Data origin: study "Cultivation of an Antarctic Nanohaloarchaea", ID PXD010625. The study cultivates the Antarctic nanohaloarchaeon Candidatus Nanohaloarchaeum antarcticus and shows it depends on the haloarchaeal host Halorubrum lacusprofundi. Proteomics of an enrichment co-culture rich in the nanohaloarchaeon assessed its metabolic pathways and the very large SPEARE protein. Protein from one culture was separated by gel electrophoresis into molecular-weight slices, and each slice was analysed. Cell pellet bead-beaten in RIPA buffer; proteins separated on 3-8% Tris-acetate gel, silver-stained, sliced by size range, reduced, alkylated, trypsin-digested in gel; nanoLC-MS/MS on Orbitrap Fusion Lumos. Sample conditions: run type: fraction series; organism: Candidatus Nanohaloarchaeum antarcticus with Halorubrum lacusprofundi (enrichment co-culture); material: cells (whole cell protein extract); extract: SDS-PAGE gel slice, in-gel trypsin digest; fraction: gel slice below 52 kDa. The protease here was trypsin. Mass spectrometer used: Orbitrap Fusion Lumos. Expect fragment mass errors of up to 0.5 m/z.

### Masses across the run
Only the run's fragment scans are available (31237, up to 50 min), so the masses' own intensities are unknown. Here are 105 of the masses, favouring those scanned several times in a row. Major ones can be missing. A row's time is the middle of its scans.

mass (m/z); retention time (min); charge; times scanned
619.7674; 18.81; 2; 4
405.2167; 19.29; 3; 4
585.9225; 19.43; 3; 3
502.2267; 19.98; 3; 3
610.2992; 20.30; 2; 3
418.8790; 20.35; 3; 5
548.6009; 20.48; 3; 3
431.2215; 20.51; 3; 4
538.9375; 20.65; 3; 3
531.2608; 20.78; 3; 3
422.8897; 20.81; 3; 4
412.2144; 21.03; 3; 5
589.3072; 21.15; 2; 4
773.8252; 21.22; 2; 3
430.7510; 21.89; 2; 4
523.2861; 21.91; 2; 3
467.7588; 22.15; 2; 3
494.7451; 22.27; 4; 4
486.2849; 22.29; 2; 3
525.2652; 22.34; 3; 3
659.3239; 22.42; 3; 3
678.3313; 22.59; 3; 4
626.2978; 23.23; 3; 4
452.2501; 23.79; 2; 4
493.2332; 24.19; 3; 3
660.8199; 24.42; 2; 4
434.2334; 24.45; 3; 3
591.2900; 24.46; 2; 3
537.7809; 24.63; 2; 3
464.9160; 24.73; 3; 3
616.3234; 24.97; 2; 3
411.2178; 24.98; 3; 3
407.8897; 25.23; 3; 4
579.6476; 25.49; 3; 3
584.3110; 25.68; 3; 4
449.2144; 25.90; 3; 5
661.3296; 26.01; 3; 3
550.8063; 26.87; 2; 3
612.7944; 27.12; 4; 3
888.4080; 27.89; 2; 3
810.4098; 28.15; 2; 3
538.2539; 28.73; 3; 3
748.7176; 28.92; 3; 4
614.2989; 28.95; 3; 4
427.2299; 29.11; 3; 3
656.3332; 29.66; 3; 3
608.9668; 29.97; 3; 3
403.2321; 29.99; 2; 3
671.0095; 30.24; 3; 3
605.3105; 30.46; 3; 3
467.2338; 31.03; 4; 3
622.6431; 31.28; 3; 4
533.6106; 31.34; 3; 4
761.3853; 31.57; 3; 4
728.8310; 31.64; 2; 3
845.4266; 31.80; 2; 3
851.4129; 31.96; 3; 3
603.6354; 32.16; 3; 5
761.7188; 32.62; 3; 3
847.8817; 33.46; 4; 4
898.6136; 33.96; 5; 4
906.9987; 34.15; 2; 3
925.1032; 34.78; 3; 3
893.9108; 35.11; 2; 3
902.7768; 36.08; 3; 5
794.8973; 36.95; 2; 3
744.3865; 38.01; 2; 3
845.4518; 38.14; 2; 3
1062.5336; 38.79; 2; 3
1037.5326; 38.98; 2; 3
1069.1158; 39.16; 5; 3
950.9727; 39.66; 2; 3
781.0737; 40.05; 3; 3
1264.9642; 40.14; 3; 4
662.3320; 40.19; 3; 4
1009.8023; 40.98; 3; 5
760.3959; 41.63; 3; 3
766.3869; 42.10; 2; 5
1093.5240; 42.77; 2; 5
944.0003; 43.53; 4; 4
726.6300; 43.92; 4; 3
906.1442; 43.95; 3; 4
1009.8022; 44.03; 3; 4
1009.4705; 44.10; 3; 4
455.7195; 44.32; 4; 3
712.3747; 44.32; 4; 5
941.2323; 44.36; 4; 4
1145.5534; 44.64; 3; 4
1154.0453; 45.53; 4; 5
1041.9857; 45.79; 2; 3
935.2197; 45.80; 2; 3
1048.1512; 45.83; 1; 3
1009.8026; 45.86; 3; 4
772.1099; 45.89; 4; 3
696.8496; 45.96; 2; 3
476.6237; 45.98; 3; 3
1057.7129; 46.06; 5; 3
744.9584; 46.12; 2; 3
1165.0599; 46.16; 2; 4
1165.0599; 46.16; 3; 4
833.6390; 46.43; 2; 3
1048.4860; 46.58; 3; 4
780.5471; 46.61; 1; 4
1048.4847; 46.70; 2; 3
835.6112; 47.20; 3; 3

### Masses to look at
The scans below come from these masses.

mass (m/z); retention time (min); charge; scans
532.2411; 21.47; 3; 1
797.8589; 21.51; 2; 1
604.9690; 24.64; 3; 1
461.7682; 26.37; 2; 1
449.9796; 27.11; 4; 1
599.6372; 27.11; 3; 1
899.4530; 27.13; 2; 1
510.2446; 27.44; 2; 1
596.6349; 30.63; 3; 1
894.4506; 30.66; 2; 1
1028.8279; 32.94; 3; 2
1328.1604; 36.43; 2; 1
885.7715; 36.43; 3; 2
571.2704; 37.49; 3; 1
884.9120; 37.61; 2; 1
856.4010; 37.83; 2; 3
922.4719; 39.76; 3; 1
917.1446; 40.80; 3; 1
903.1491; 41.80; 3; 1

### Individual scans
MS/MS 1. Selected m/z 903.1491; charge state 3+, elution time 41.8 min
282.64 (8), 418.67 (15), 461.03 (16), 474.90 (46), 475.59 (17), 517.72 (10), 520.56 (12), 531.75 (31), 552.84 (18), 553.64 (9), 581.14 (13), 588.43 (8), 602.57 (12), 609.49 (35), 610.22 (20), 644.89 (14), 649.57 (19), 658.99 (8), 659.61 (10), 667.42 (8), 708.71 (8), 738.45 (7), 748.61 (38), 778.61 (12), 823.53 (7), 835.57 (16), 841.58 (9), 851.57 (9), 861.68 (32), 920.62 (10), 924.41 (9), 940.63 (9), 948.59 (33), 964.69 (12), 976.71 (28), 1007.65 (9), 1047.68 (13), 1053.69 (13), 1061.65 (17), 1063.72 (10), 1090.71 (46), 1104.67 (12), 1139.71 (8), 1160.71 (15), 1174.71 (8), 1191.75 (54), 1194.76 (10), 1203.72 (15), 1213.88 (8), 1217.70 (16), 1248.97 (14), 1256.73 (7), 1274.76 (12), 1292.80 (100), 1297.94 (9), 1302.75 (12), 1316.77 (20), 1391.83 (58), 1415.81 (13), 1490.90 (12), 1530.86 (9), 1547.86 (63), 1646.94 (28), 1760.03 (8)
Sequences that fit:
1) LPALDEDGHLVGVVTTNDIVEFVVR, confident, 99%
Assigned peaks: 1292.80: y11 | 1547.86: y14 | 1391.83: y12 | 1191.75: y10 | 474.90: b9(2+) | 1090.71: y9 | 748.61: y6 | 609.49: b12(2+) | 948.59: b9 | 861.68: y7 | 531.75: b10(2+) | 1646.94: y15 | 976.71: y8 | 1316.77: b13 | 649.57: y5 | 1061.65: b10 | 1217.70: b12 or b23(2+) | 1160.71: b11 | 581.14: b11(2+) | 1415.81: b14 | 520.56: y4 | 1274.76: y11-H2O | 1490.90: y13 | 924.41: b18(2+) | 1297.94: y24(2+) | 708.71: b14(2+) | 658.99: b13(2+) | 1174.71: y10-NH3 | 1760.03: y16 | 1213.88: y22(2+) | 823.53: y15(2+)

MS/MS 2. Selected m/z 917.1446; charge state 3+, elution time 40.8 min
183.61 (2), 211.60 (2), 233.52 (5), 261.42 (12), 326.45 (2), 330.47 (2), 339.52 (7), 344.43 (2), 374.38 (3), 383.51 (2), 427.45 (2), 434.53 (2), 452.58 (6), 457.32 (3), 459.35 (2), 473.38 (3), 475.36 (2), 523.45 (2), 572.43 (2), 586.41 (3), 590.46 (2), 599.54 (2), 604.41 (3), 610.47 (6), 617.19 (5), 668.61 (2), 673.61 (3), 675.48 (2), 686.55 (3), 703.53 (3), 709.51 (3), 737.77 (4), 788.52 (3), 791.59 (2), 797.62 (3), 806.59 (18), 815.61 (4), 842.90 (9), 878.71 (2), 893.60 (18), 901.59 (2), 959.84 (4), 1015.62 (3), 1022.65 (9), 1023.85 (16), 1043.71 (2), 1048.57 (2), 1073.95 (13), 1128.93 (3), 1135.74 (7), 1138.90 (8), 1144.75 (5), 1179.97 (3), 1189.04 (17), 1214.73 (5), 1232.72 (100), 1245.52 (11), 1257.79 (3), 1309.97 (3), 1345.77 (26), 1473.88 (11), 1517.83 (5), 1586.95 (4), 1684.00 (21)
Sequences that fit:
1) MEITEVESFPIKLPLESPVSFSNR, confident, 99%
Assigned peaks: 1232.72: y11 | 1345.77: y12 | 1684.00: y15 | 806.59: y7 | 893.60: y8 | 1189.04: y21(2+) | 1023.85: y18(2+) | 1073.95: y19(2+) | 261.42: b2 | 1245.52: y22(2+) | 1473.88: y13 | 842.90: y15(2+) | 1022.65: y9 | 1135.74: y10 | 610.47: y5 | 1214.73: y11-H2O | 1517.83: b13 | 617.19: y11(2+) | 959.84: y17(2+) | 737.77: y13(2+) | 1586.95: y14 | 374.38: b3 | 1309.97: y23(2+) | 604.41: b5 | 586.41: b5-H2O | 673.61: y12(2+) | 703.53: b6 | 709.51: y6 | 788.52: y7-H2O | 457.32: b4-H2O | 475.36: b4 | 1048.57: b9-H2O | 523.45: y4

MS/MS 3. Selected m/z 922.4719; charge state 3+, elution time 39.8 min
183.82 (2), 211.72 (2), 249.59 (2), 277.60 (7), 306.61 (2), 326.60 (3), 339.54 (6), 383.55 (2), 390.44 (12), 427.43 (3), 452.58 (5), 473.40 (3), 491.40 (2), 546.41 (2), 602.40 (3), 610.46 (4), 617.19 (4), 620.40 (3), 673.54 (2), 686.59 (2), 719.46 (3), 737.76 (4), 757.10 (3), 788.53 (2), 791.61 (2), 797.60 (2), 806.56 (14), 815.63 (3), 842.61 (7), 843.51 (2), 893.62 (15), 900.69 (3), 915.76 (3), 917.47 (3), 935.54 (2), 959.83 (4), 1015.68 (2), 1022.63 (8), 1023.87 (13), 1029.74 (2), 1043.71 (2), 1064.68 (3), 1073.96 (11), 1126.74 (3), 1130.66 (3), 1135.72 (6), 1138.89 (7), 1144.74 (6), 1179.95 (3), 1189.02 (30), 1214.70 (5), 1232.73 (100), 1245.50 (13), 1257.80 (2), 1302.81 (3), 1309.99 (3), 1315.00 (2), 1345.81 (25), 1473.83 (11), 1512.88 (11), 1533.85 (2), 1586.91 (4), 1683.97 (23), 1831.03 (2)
Against scan 2, the neutral mass is about 15.98 Da heavier. The peaks in common include that scan's y15, y15(2+), y17(2+), y18(2+), y19(2+), y21(2+), y22(2+) and y23(2+). Moved by the same mass: scan 2's b3 to 390.44, b4 to 491.40, b5 to 620.40, b6 to 719.46, b13 to 1533.85.
Sequences that fit:
1) M[+15.9949]EITEVESFPIKLPLESPVSFSNR, confident, 99%
Assigned peaks: 1232.73: y11 | 1189.02: y21(2+) | 1345.81: y12 | 1683.97: y15 | 893.62: y8 | 806.56: y7 | 1023.87: y18(2+) | 1245.50: y22(2+) | 390.44: b3 | 1473.83: y13 | 1073.96: y19(2+) | 1022.63: y9 | 842.61: y15(2+) | 1135.72: y10 | 1214.70: y11-H2O | 617.19: y11(2+) | 959.83: y17(2+) | 610.46: y5 | 737.76: y13(2+) | 1586.91: y14 | 917.47: b8-H2O | 1309.99: y23(2+) | 1179.95: y21-H2O(2+) | 620.40: b5 | 473.40: b4-H2O | 719.46: b6 | 602.40: b5-H2O | 491.40: b4 | 673.54: y12(2+) | 935.54: b8 | 1533.85: b13

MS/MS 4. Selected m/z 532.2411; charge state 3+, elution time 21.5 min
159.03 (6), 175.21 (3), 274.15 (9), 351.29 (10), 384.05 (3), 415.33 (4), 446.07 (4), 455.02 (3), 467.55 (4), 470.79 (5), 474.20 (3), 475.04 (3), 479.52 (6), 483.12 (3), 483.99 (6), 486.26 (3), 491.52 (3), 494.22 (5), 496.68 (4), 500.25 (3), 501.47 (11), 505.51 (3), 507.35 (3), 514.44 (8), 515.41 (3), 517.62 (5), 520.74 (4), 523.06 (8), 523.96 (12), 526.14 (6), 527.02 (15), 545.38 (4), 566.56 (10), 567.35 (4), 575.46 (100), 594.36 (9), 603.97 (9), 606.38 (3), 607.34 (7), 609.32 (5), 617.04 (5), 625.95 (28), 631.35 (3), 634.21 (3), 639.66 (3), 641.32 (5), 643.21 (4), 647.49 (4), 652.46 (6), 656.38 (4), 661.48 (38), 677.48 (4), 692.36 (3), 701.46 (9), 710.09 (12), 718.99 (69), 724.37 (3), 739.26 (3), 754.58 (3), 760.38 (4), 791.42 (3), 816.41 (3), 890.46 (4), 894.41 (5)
Sequences that fit:
1) SADATPSGPSDDRYR, confident, 99%
Assigned peaks: 575.46: y10(2+) | 718.99: y13(2+) | 661.48: y12(2+) | 625.95: y11(2+) | 527.02: y9(2+) | 566.56: y10-H2O(2+) or y10-NH3(2+) | 274.15: b3 | 159.03: b2 | 494.22: y3 | 609.32: y4 | 724.37: y5 | 175.21: y1

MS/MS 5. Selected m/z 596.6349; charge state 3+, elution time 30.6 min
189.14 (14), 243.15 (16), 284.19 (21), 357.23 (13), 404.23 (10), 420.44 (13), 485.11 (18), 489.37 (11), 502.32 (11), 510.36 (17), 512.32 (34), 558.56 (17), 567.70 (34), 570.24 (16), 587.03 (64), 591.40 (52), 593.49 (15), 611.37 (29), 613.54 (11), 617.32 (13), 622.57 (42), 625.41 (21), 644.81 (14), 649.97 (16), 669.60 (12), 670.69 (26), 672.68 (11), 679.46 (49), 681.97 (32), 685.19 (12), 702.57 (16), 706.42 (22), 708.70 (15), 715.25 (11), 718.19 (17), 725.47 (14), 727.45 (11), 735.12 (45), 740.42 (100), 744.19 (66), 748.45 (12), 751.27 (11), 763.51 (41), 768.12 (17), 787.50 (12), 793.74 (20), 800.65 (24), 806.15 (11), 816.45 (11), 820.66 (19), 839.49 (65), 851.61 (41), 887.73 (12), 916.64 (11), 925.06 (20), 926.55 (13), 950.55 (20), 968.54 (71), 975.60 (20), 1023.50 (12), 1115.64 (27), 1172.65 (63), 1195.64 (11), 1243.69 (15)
Sequences that fit:
1) STIENAGFEVETHVVR, confident, 99%
Assigned peaks: 740.42: y6 | 968.54: y8 | 744.19: y13(2+) | 839.49: y7 | 587.03: y10(2+) | 1172.65: y10 | 679.46: y12(2+) | 622.57: y11(2+) | 567.70: y15(3+) | 611.37: y5 | 1115.64: y9 | 800.65: y14(2+) | 284.19: b3-H2O | 950.55: y8-H2O | 485.11: y8(2+) | 510.36: y4 | 558.56: y9(2+) | 1243.69: y11 | 189.14: b2 | 420.44: y7(2+)

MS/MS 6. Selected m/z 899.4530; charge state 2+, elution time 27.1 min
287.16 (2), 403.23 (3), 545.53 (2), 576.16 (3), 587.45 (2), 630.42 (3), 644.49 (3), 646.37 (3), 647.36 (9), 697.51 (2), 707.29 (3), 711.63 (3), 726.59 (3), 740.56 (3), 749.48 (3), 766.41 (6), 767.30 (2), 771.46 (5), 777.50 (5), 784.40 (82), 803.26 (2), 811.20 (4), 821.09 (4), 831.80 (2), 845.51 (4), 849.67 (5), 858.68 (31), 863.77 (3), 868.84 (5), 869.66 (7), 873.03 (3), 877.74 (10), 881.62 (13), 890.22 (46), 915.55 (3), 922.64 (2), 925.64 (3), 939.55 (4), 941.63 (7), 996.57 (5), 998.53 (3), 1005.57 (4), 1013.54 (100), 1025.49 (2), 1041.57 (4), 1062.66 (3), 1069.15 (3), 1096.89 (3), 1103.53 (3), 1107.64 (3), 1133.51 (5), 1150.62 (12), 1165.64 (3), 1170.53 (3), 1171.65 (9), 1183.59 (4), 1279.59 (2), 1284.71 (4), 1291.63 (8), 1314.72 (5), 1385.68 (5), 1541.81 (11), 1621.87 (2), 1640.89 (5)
Sequences that fit:
1) VRGVAMNAVDHPFGGGGR picked at isotope +1, confident, 99%
Assigned peaks: 1013.54: b10 | 784.40: y8 | 890.22: precursor-H2O(2+) | 881.62: b9-NH3 | 1150.62: b11 | 1541.81: y16 | 647.36: y7 | 766.41: y8-H2O | 1133.51: b11-NH3 | 1314.72: y13 | 996.57: b10-NH3 | 1385.68: y14 | 1183.59: y12 | 630.42: y7-NH3 | 998.53: y10 | 1165.64: y12-H2O | 403.23: y5

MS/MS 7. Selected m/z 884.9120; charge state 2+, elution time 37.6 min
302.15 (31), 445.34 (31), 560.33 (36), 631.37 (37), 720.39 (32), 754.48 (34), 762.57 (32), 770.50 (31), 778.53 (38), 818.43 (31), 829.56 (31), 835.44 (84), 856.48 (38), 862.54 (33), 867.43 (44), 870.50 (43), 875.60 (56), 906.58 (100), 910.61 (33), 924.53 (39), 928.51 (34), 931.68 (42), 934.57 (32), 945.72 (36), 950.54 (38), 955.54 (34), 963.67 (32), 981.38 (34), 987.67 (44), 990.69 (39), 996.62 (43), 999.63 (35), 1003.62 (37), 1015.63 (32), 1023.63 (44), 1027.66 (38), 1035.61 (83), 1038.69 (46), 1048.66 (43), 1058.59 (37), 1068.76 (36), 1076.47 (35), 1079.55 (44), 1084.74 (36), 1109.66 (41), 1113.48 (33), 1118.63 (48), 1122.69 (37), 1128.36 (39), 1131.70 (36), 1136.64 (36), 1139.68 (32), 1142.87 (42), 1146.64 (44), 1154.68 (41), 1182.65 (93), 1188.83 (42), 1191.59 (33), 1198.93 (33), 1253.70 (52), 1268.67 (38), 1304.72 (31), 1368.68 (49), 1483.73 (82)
Sequences that fit:
1) VWDDAFEAGFAD[+57.0215]VAAK, tentative, 45%
2) VWDDAFEAGFADVAAK[+57.0215], doubtful, 10%
3) anything else, tentative, 45%
The fragments leave the site open.
Assigned peaks (top candidate): 906.58: y9 | 1182.65: y11 | 835.44: y8 | 1035.61: y10 | 1483.73: y14 | 1253.70: y12 | 1368.68: y13 | 778.53: y7 | 631.37: y6 | 560.33: y5 | 1191.59: b11-H2O

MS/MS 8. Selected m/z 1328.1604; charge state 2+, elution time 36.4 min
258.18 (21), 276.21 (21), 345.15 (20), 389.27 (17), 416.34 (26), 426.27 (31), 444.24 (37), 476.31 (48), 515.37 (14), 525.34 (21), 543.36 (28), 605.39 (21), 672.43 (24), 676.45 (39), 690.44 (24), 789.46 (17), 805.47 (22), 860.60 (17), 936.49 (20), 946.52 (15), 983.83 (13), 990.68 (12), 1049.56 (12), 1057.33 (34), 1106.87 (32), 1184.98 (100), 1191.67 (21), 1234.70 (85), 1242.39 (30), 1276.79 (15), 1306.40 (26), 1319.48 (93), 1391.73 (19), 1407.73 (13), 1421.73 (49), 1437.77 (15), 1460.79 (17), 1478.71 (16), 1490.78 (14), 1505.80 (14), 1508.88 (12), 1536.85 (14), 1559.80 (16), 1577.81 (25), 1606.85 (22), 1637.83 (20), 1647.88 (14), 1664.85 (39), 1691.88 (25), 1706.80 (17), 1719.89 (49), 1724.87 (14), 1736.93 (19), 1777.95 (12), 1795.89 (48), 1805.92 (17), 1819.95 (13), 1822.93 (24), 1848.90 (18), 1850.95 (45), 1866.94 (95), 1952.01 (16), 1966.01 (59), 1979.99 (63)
Sequences that fit:
1) TADGVVFVAMSRPSSTLMEAESIEK, confident, 99%
Assigned peaks: 1184.98: y22(2+) | 1866.94: y17 | 1319.48: precursor-H2O(2+) | 1234.70: b12 | 1979.99: b19 | 1966.01: y18 | 1421.73: y13 | 1719.89: b17 | 476.31: y4 | 1795.89: y16 | 1850.95: b18 | 676.45: y6 | 1664.85: y15 | 444.24: b5 | 1057.33: y19(2+) | 1106.87: y20(2+) | 426.27: b5-H2O | 1242.39: y23(2+) | 543.36: b6 | 416.34: a5 | 1691.88: a17 | 1577.81: y14 | 1822.93: a18 | 690.44: b7 | 672.43: b7-H2O | 1606.85: b16 | 805.47: y7 | 605.39: y5 | 258.18: y2-H2O | 276.21: y2 | 525.34: b6-H2O | 345.15: b4 | 936.49: y8 | 1848.90: y17-H2O | 389.27: y3 | 860.60: b9 or b17(2+) | 789.46: b8 | 1952.01: a19 | 1559.80: y14-H2O | 515.37: a6 | 1647.88: y15-NH3 | 1505.80: b15 | 983.83: y18(2+) | 990.68: b19(2+) | 1049.56: y9 | 1777.95: y16-H2O

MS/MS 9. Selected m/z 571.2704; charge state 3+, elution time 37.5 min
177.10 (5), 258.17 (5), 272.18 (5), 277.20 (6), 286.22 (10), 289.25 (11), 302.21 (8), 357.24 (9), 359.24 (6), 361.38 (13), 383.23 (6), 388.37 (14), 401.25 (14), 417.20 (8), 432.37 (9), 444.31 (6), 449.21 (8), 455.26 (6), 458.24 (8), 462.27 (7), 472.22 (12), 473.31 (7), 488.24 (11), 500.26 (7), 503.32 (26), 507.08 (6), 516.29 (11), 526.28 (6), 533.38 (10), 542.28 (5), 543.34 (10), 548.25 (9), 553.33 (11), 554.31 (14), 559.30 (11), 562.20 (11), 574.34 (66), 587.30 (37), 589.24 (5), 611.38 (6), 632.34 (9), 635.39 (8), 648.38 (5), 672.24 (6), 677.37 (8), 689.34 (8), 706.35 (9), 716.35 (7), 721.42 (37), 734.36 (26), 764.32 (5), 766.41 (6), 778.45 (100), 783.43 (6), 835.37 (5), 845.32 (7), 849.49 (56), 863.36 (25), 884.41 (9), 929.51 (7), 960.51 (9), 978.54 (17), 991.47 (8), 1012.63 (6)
Sequences that fit:
1) VWDDAFEAGFADVAAK, confident, 99%
Assigned peaks: 778.45: y8 | 574.34: y6 | 849.49: y9 | 721.42: y7 | 587.30: b5 | 734.36: b6 | 503.32: y5 | 863.36: b7 | 978.54: y10 | 554.31: y11-H2O(2+) | 401.25: b3 | 388.37: y4 | 361.38: y7(2+) | 488.24: a4 | 559.30: a5 | 289.25: y3 | 516.29: b4 | 286.22: b2 | 706.35: a6 | 432.37: b7(2+) | 960.51: y10-H2O | 991.47: b9 | 845.32: b7-H2O | 716.35: b6-H2O | 783.43: b15(2+) | 383.23: b3-H2O | 835.37: a7 | 272.18: y3-NH3 | 258.17: a2

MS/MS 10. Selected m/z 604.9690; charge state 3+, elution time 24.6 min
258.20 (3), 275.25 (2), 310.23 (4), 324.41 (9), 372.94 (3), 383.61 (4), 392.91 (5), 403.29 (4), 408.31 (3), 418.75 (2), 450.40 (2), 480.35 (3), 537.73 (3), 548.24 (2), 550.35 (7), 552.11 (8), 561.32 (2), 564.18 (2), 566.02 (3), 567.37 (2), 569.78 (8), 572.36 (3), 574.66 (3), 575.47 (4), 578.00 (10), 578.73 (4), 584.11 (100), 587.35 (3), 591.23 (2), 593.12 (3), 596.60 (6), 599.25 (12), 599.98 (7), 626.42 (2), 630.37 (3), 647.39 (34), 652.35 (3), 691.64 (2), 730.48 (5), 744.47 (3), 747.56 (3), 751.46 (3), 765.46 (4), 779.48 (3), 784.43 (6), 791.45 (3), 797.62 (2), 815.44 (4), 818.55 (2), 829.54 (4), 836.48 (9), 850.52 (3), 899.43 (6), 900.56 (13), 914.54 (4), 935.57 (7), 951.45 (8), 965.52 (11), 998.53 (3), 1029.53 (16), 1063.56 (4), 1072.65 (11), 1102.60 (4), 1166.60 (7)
Sequences that fit:
1) VRGVAM[+15.9949]NAVDHPFGGGGR, confident, 99%
Assigned peaks: 584.11: b11(2+) | 647.39: y7 | 1029.53: b10 | 599.25: precursor-H2O(3+) | 324.41: y7(2+) | 1166.60: b11 | 550.35: y6 | 784.43: y8 | 899.43: y9 | 914.54: b9 | 815.44: b8 | 403.29: y5 | 779.48: y16(2+) | 998.53: y10 | 744.47: b7 | 791.45: b16(2+) | 450.40: y9(2+)

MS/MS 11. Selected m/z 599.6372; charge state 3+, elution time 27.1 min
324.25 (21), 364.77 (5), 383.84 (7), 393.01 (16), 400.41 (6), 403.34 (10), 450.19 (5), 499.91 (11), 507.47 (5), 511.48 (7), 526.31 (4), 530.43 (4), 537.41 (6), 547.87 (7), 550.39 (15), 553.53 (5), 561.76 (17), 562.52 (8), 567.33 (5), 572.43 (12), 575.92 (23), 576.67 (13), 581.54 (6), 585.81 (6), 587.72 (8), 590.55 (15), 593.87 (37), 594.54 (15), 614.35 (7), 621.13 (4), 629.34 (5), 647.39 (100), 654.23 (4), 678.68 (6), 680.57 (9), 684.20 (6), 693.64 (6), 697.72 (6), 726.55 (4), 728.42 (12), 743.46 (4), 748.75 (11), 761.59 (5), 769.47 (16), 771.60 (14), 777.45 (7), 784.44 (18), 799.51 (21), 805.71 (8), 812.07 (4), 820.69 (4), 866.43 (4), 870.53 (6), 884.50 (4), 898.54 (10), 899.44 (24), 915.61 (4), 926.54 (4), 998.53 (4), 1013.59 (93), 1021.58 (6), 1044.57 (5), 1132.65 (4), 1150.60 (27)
Against scan 10, this peptide measures about 16.00 Da lighter. The peaks in common include scan 10's y5, y6, y7, y7(2+), y8, y9 and y10. Shifted by that mass: scan 10's b7 to 728.42, b8 to 799.51, b9 to 898.54, b10 to 1013.59, b11 to 1150.60.
Sequences that fit:
1) VRGVAMNAVDHPFGGGGR, confident, 99%
Assigned peaks: 647.39: y7 | 1013.59: b10 | 593.87: precursor-H2O(3+) | 1150.60: b11 | 899.44: y9 | 575.92: b11(2+) | 799.51: b8 | 324.25: y7(2+) | 784.44: y8 | 393.01: y8(2+) | 550.39: y6 | 771.60: y16(2+) | 728.42: b7 | 499.91: y10(2+) | 898.54: b9 | 403.34: y5 | 614.35: b6 | 400.41: b8(2+) | 507.47: b10(2+) | 629.34: y7-H2O | 364.77: b7(2+) | 998.53: y10 | 726.55: b14(2+) | 812.07: b17(2+) | 1132.65: b11-H2O

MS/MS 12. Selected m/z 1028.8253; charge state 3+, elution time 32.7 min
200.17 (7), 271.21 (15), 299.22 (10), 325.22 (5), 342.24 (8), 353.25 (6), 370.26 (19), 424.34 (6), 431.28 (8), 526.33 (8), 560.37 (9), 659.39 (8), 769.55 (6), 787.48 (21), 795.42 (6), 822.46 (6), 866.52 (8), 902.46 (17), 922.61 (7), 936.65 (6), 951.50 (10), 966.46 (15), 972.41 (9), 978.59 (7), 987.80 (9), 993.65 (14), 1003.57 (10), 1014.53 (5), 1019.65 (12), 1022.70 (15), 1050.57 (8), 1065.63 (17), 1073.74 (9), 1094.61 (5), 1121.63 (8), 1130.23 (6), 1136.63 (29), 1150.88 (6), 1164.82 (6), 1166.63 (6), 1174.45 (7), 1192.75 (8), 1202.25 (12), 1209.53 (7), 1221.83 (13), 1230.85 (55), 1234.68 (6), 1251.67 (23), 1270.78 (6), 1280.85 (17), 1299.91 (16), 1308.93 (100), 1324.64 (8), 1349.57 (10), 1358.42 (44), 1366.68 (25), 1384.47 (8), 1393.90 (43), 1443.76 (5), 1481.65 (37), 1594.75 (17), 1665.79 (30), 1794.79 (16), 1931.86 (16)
Sequences that fit:
1) AGAVAVGVGGSIVDHEAIDDDAYDQVEANAR, confident, 99%
Assigned peaks: 1308.93: y25(2+) | 1230.85: y23(2+) | 1358.42: y26(2+) | 1393.90: y27(2+) | 1481.65: y13 | 1665.79: y15 | 1136.63: y10 | 1366.68: y12 | 1251.67: y11 | 787.48: y7 | 370.26: b5 | 1594.75: y14 | 902.46: y8 | 1065.63: y9 | 1794.79: y16 | 1931.86: y17 | 271.21: a4 | 966.46: y17(2+) | 1221.83: y23-H2O(2+) | 1202.25: y22(2+) | 1349.57: y12-NH3 | 299.22: b4 | 560.37: y5 | 1073.74: y19(2+) | 342.24: y3-H2O or a5 | 431.28: y4 | 659.39: y6 | 526.33: b7 | 200.17: b3 | 1234.68: y11-NH3 | 769.55: y7-H2O | 1130.23: y20(2+) | 1164.82: y21-H2O(2+) | 353.25: b5-NH3

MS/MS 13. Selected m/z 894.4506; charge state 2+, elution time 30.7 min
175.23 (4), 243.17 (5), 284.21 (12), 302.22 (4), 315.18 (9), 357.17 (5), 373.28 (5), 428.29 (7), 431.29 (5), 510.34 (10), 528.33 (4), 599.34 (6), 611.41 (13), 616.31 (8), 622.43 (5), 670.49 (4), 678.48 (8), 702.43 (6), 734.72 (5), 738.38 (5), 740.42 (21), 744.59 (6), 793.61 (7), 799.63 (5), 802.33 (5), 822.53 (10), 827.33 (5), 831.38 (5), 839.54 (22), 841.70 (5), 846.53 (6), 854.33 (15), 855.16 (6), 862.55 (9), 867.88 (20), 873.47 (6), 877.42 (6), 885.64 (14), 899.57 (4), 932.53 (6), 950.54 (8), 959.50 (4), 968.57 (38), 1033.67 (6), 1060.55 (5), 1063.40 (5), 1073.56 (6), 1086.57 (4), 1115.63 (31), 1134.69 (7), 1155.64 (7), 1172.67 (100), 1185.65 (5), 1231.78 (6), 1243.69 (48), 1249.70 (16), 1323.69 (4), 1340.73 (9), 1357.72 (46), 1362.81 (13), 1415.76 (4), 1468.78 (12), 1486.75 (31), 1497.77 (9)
Same neutral mass as scan 5, in a different charge state and at about the same time. Recurring here: that scan's y5, y6, y7, y8, y9, y10, y11 and y11(2+).
Sequences that fit:
1) STIENAGFEVETHVVR, confident, 99%
Assigned peaks: 1172.67: y10 | 1243.69: y11 | 1357.72: y12 | 968.57: y8 | 1486.75: y13 | 1115.63: y9 | 839.54: y7 | 740.42: y6 | 885.64: precursor-H2O(2+) | 611.41: y5 | 284.21: b3-H2O | 1468.78: y13-H2O | 822.53: y7-NH3 | 510.34: y4 | 1340.73: y12-NH3 | 1497.77: b14-NH3 | 950.54: y8-H2O | 616.31: b6 | 1155.64: y10-NH3 | 599.34: b6-NH3 | 932.53: b9-NH3 | 802.33: b8-H2O | 431.29: b4 | 373.28: y3 | 622.43: y11(2+) | 528.33: b5-NH3 | 302.22: b3 | 175.23: y1 | 1415.76: b13

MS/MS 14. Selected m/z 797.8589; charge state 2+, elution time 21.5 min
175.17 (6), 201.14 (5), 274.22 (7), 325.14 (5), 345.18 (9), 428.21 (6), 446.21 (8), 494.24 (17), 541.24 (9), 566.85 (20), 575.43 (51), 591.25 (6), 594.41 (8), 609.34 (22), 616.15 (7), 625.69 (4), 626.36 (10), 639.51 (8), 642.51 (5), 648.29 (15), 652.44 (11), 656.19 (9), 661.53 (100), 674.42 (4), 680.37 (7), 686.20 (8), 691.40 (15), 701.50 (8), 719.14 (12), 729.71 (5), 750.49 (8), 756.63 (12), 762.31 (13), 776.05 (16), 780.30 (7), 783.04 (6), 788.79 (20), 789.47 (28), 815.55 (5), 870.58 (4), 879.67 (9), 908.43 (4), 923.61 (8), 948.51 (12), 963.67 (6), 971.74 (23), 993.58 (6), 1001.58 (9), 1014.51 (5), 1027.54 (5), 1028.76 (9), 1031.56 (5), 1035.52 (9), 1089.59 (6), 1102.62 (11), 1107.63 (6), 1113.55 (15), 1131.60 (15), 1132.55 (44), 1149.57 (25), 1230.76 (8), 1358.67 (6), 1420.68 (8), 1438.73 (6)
The same neutral mass as scan 4, at another charge and at about the same time. Shared peaks include that scan's b3, y1, y3, y4, y10(2+), y12(2+) and y13(2+).
Sequences that fit:
1) SADATPSGPSDDRYR, confident, 99%
Assigned peaks: 661.53: y12(2+) | 575.43: y10(2+) | 1132.55: y10-NH3 | 1149.57: y10 | 609.34: y4 | 788.79: precursor-H2O(2+) | 494.24: y3 | 1131.60: y10-H2O | 719.14: y13(2+) | 948.51: y8-NH3 | 652.44: y12-H2O(2+) | 1035.52: y9-NH3 | 345.18: b4 | 1420.68: b14 | 446.21: b5 | 274.22: b3 | 591.25: y4-H2O | 428.21: b5-H2O | 175.17: y1 | 908.43: y7

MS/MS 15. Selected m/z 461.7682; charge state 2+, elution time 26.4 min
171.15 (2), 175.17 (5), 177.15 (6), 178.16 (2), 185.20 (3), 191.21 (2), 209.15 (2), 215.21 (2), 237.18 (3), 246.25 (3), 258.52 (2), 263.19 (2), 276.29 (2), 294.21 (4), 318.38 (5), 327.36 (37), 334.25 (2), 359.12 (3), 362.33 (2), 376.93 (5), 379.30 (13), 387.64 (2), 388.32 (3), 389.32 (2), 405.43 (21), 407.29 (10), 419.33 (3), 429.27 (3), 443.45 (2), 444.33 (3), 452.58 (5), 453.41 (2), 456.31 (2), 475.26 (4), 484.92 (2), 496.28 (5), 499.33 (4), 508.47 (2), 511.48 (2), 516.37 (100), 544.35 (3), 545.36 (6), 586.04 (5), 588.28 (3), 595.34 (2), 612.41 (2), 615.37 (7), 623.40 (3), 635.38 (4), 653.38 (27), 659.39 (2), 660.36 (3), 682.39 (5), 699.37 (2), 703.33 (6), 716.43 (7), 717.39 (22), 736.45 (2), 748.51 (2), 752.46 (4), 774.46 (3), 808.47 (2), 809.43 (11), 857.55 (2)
Sequences that fit:
1) LGVHPMLR, confident, 99%
Assigned peaks: 516.37: y4 | 327.36: y5(2+) | 653.38: y5 | 405.43: y7(2+) | 379.30: a4 | 809.43: y7 | 407.29: b4 | 175.17: y1 | 635.38: b6 | 752.46: y6 | 499.33: y4-NH3 | 419.33: y3 | 748.51: b7

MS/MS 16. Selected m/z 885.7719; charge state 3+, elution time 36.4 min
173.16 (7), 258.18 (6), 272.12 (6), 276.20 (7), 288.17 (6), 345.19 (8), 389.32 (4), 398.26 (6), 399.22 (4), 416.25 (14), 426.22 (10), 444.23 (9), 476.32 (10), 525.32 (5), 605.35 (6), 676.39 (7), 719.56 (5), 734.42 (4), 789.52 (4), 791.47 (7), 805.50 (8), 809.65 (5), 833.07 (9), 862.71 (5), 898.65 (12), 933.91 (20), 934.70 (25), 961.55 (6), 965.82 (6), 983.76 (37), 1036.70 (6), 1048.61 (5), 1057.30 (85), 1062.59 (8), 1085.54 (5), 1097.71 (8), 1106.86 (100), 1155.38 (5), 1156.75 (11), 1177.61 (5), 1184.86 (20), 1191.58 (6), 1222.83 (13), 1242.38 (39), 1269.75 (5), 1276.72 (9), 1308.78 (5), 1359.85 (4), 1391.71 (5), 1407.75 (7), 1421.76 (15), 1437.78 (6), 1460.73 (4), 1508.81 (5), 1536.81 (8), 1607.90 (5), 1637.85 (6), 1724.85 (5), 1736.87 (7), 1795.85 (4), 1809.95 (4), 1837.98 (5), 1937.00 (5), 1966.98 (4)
Same neutral mass as scan 8, at another charge and at about the same time. Recurring here: that scan's y7, y13, y16, y18(2+), y19(2+), y20(2+), y22(2+) and y23(2+).
Sequences that fit:
1) TADGVVFVAMSRPSSTLMEAESIEK, confident, 99%
Assigned peaks: 1106.86: y20(2+) | 1057.30: y19(2+) | 1242.38: y23(2+) | 983.76: y18(2+) | 1184.86: y22(2+) | 933.91: y17(2+) | 1421.76: y13 | 416.25: a5 | 898.65: y16(2+) | 426.22: b5-H2O | 476.32: y4 | 444.23: b5 | 833.07: y15(2+) | 805.50: y7 | 1097.71: y20-H2O(2+) | 345.19: b4 | 676.39: y6 | 276.20: y2 | 173.16: b2 | 605.35: y5 | 258.18: y2-H2O | 288.17: b3 | 389.32: y3 | 1795.85: y16

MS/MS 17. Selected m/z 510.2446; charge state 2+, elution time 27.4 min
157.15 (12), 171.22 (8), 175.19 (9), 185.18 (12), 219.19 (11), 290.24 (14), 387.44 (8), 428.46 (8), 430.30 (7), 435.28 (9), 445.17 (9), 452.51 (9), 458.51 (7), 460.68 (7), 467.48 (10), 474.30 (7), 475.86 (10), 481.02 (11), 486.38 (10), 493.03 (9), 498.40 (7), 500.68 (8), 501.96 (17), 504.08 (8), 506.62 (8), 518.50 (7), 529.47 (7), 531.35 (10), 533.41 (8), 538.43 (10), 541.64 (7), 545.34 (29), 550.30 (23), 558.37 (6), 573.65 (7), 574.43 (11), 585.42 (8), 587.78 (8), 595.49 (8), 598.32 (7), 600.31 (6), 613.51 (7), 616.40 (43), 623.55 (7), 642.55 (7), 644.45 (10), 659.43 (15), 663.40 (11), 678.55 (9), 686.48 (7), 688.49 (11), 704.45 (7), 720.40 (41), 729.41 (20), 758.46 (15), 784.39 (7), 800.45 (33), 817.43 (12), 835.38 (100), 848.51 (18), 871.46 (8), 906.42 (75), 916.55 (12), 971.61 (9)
Sequences that fit:
1) IADGLDMER, confident, 99%
Assigned peaks: 835.38: y7 | 906.42: y8 | 720.40: y6 | 550.30: y4 | 817.43: y7-H2O or a8 | 185.18: b2 | 157.15: a2 or y1-H2O | 663.40: y5 | 435.28: y3 | 175.19: y1 | 585.42: b6

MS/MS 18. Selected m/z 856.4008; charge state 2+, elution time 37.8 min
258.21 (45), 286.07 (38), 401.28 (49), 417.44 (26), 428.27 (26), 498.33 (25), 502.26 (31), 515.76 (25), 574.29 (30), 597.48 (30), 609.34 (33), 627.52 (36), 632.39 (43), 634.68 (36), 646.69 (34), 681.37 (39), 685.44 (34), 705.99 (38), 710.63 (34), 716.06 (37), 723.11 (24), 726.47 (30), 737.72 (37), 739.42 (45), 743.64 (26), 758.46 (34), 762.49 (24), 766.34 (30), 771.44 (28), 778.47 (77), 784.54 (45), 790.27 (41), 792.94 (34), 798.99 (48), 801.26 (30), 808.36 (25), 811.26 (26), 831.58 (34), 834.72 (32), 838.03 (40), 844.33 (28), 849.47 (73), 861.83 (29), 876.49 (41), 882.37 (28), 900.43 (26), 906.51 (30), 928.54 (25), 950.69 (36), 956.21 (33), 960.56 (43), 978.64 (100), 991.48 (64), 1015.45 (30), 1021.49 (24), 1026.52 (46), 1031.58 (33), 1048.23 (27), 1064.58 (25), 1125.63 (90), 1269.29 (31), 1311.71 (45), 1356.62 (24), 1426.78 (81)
Same neutral mass as scan 9, in a different charge state and at about the same time. Shared peaks include scan 9's b2, b3, b9, y6, y8, y9 and y10.
Sequences that fit:
1) VWDDAFEAGFADVAAK, confident, 99%
Assigned peaks: 978.64: y10 | 1125.63: y11 | 1426.78: y14 | 778.47: y8 | 849.47: y9 | 991.48: b9 | 401.28: b3 | 258.21: a2 | 1311.71: y13 | 286.07: b2 | 906.51: a8 | 574.29: y6 | 498.33: b4-H2O

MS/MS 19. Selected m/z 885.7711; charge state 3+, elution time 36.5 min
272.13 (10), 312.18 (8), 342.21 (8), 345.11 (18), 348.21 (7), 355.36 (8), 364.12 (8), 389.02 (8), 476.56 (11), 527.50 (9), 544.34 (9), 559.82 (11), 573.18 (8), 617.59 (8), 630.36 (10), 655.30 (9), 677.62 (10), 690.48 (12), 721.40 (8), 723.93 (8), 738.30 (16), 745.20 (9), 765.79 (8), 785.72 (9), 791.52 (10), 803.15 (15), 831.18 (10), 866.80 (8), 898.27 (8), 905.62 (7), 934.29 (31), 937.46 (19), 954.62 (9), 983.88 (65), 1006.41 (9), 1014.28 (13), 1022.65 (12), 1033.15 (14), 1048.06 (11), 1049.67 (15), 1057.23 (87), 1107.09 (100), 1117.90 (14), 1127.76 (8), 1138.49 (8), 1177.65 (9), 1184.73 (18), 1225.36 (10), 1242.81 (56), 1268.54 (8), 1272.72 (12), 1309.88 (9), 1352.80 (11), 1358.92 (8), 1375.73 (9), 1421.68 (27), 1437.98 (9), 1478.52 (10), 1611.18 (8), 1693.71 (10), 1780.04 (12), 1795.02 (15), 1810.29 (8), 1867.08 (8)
Same precursor as scan 16 and at about the same time. The peaks in common include that scan's b4, y4, y13, y17(2+), y18(2+), y19(2+) and y22(2+).
Sequences that fit:
1) TADGVVFVAMSRPSSTLMEAESIEK, fairly confident, 90%
Assigned peaks: 1057.23: y19(2+) | 983.88: y18(2+) | 934.29: y17(2+) | 1421.68: y13 | 1184.73: y22(2+) | 345.11: b4 | 738.30: y20(3+) | 1049.67: y9 | 690.48: b7 | 476.56: y4 | 1867.08: y17 | 1268.54: y24-H2O(2+)

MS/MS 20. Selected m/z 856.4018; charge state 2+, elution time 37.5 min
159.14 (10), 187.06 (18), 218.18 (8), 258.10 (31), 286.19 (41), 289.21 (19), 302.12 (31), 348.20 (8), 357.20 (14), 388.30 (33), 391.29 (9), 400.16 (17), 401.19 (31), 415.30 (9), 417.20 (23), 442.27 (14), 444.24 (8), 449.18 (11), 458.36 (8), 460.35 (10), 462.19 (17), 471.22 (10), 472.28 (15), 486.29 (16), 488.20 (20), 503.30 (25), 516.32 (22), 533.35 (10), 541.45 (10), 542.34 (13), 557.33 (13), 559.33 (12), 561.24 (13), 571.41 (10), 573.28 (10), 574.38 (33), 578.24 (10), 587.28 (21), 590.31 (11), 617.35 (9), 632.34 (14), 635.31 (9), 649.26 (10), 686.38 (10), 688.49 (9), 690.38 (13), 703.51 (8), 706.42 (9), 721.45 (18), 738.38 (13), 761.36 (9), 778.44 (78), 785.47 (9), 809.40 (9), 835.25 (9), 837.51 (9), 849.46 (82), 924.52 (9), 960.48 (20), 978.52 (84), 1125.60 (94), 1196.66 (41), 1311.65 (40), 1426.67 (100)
Same neutral mass as scan 9, at another charge and at about the same time. Shared peaks include scan 9's y3, y4, y5, y6, y7, y8, y9 and y10.
Sequences that fit:
1) VWDDAFEAGFADVAAK, confident, 99%
Assigned peaks: 1426.67: y14 | 1125.60: y11 | 978.52: y10 | 849.46: y9 | 778.44: y8 | 1196.66: y12 | 286.19: b2 | 1311.65: y13 | 388.30: y4 | 574.38: y6 | 401.19: b3 | 258.10: a2 | 503.30: y5 | 516.32: b4 | 587.28: b5 | 960.48: y10-H2O | 488.20: a4 | 289.21: y3 | 721.45: y7 | 486.29: y5-NH3 | 557.33: y6-NH3 | 559.33: a5 | 159.14: imm. W | 706.42: a6 | 218.18: y2

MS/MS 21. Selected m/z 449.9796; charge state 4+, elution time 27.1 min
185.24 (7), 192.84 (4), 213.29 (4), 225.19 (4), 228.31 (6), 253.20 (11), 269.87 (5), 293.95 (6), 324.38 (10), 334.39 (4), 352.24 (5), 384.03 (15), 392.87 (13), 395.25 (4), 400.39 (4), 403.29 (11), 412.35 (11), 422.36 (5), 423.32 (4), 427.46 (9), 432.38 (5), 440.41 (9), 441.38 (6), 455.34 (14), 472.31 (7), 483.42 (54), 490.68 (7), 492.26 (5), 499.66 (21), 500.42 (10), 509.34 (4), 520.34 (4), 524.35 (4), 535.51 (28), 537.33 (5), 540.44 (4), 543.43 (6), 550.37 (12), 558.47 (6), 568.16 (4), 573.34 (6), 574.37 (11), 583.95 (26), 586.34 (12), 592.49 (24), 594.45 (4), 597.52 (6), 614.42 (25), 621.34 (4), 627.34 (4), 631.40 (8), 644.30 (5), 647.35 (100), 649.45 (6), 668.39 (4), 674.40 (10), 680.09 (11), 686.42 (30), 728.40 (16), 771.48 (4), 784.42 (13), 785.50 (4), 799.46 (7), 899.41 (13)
The same neutral mass as scan 11, in a different charge state and at about the same time. Recurring here: that scan's y5, y6, y7, y7(2+), y8, y8(2+), y9 and y10(2+).
Sequences that fit:
1) VRGVAMNAVDHPFGGGGR, confident, 99%
Assigned peaks: 647.35: y7 | 483.42: b5 | 535.51: y11(2+) | 614.42: b6 | 592.49: y12(2+) | 499.66: y10(2+) | 728.40: b7 | 455.34: a5 | 784.42: y8 | 392.87: y8(2+) | 899.41: y9 | 550.37: y6 | 412.35: b4 | 403.29: y5 | 324.38: y7(2+) | 799.46: b8 | 228.31: a2 | 785.50: y8 M+1

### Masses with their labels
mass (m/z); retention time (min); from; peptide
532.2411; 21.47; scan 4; SADATPSGPSDDRYR
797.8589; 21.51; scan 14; SADATPSGPSDDRYR
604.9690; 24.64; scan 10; VRGVAM[+15.9949]NAVDHPFGGGGR
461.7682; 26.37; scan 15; LGVHPMLR
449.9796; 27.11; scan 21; VRGVAMNAVDHPFGGGGR
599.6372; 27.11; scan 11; VRGVAMNAVDHPFGGGGR
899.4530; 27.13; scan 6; VRGVAMNAVDHPFGGGGR picked at isotope +1
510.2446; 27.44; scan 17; IADGLDMER
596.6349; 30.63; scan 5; STIENAGFEVETHVVR
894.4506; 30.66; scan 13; STIENAGFEVETHVVR
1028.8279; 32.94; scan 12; AGAVAVGVGGSIVDHEAIDDDAYDQVEANAR
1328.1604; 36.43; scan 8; TADGVVFVAMSRPSSTLMEAESIEK
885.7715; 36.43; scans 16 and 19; TADGVVFVAMSRPSSTLMEAESIEK
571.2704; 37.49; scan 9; VWDDAFEAGFADVAAK
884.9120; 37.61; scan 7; VWDDAFEAGFAD[+57.0215]VAAK (only a guess)
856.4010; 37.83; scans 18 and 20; VWDDAFEAGFADVAAK
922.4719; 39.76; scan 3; M[+15.9949]EITEVESFPIKLPLESPVSFSNR
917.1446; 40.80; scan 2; MEITEVESFPIKLPLESPVSFSNR
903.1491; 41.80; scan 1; LPALDEDGHLVGVVTTNDIVEFVVR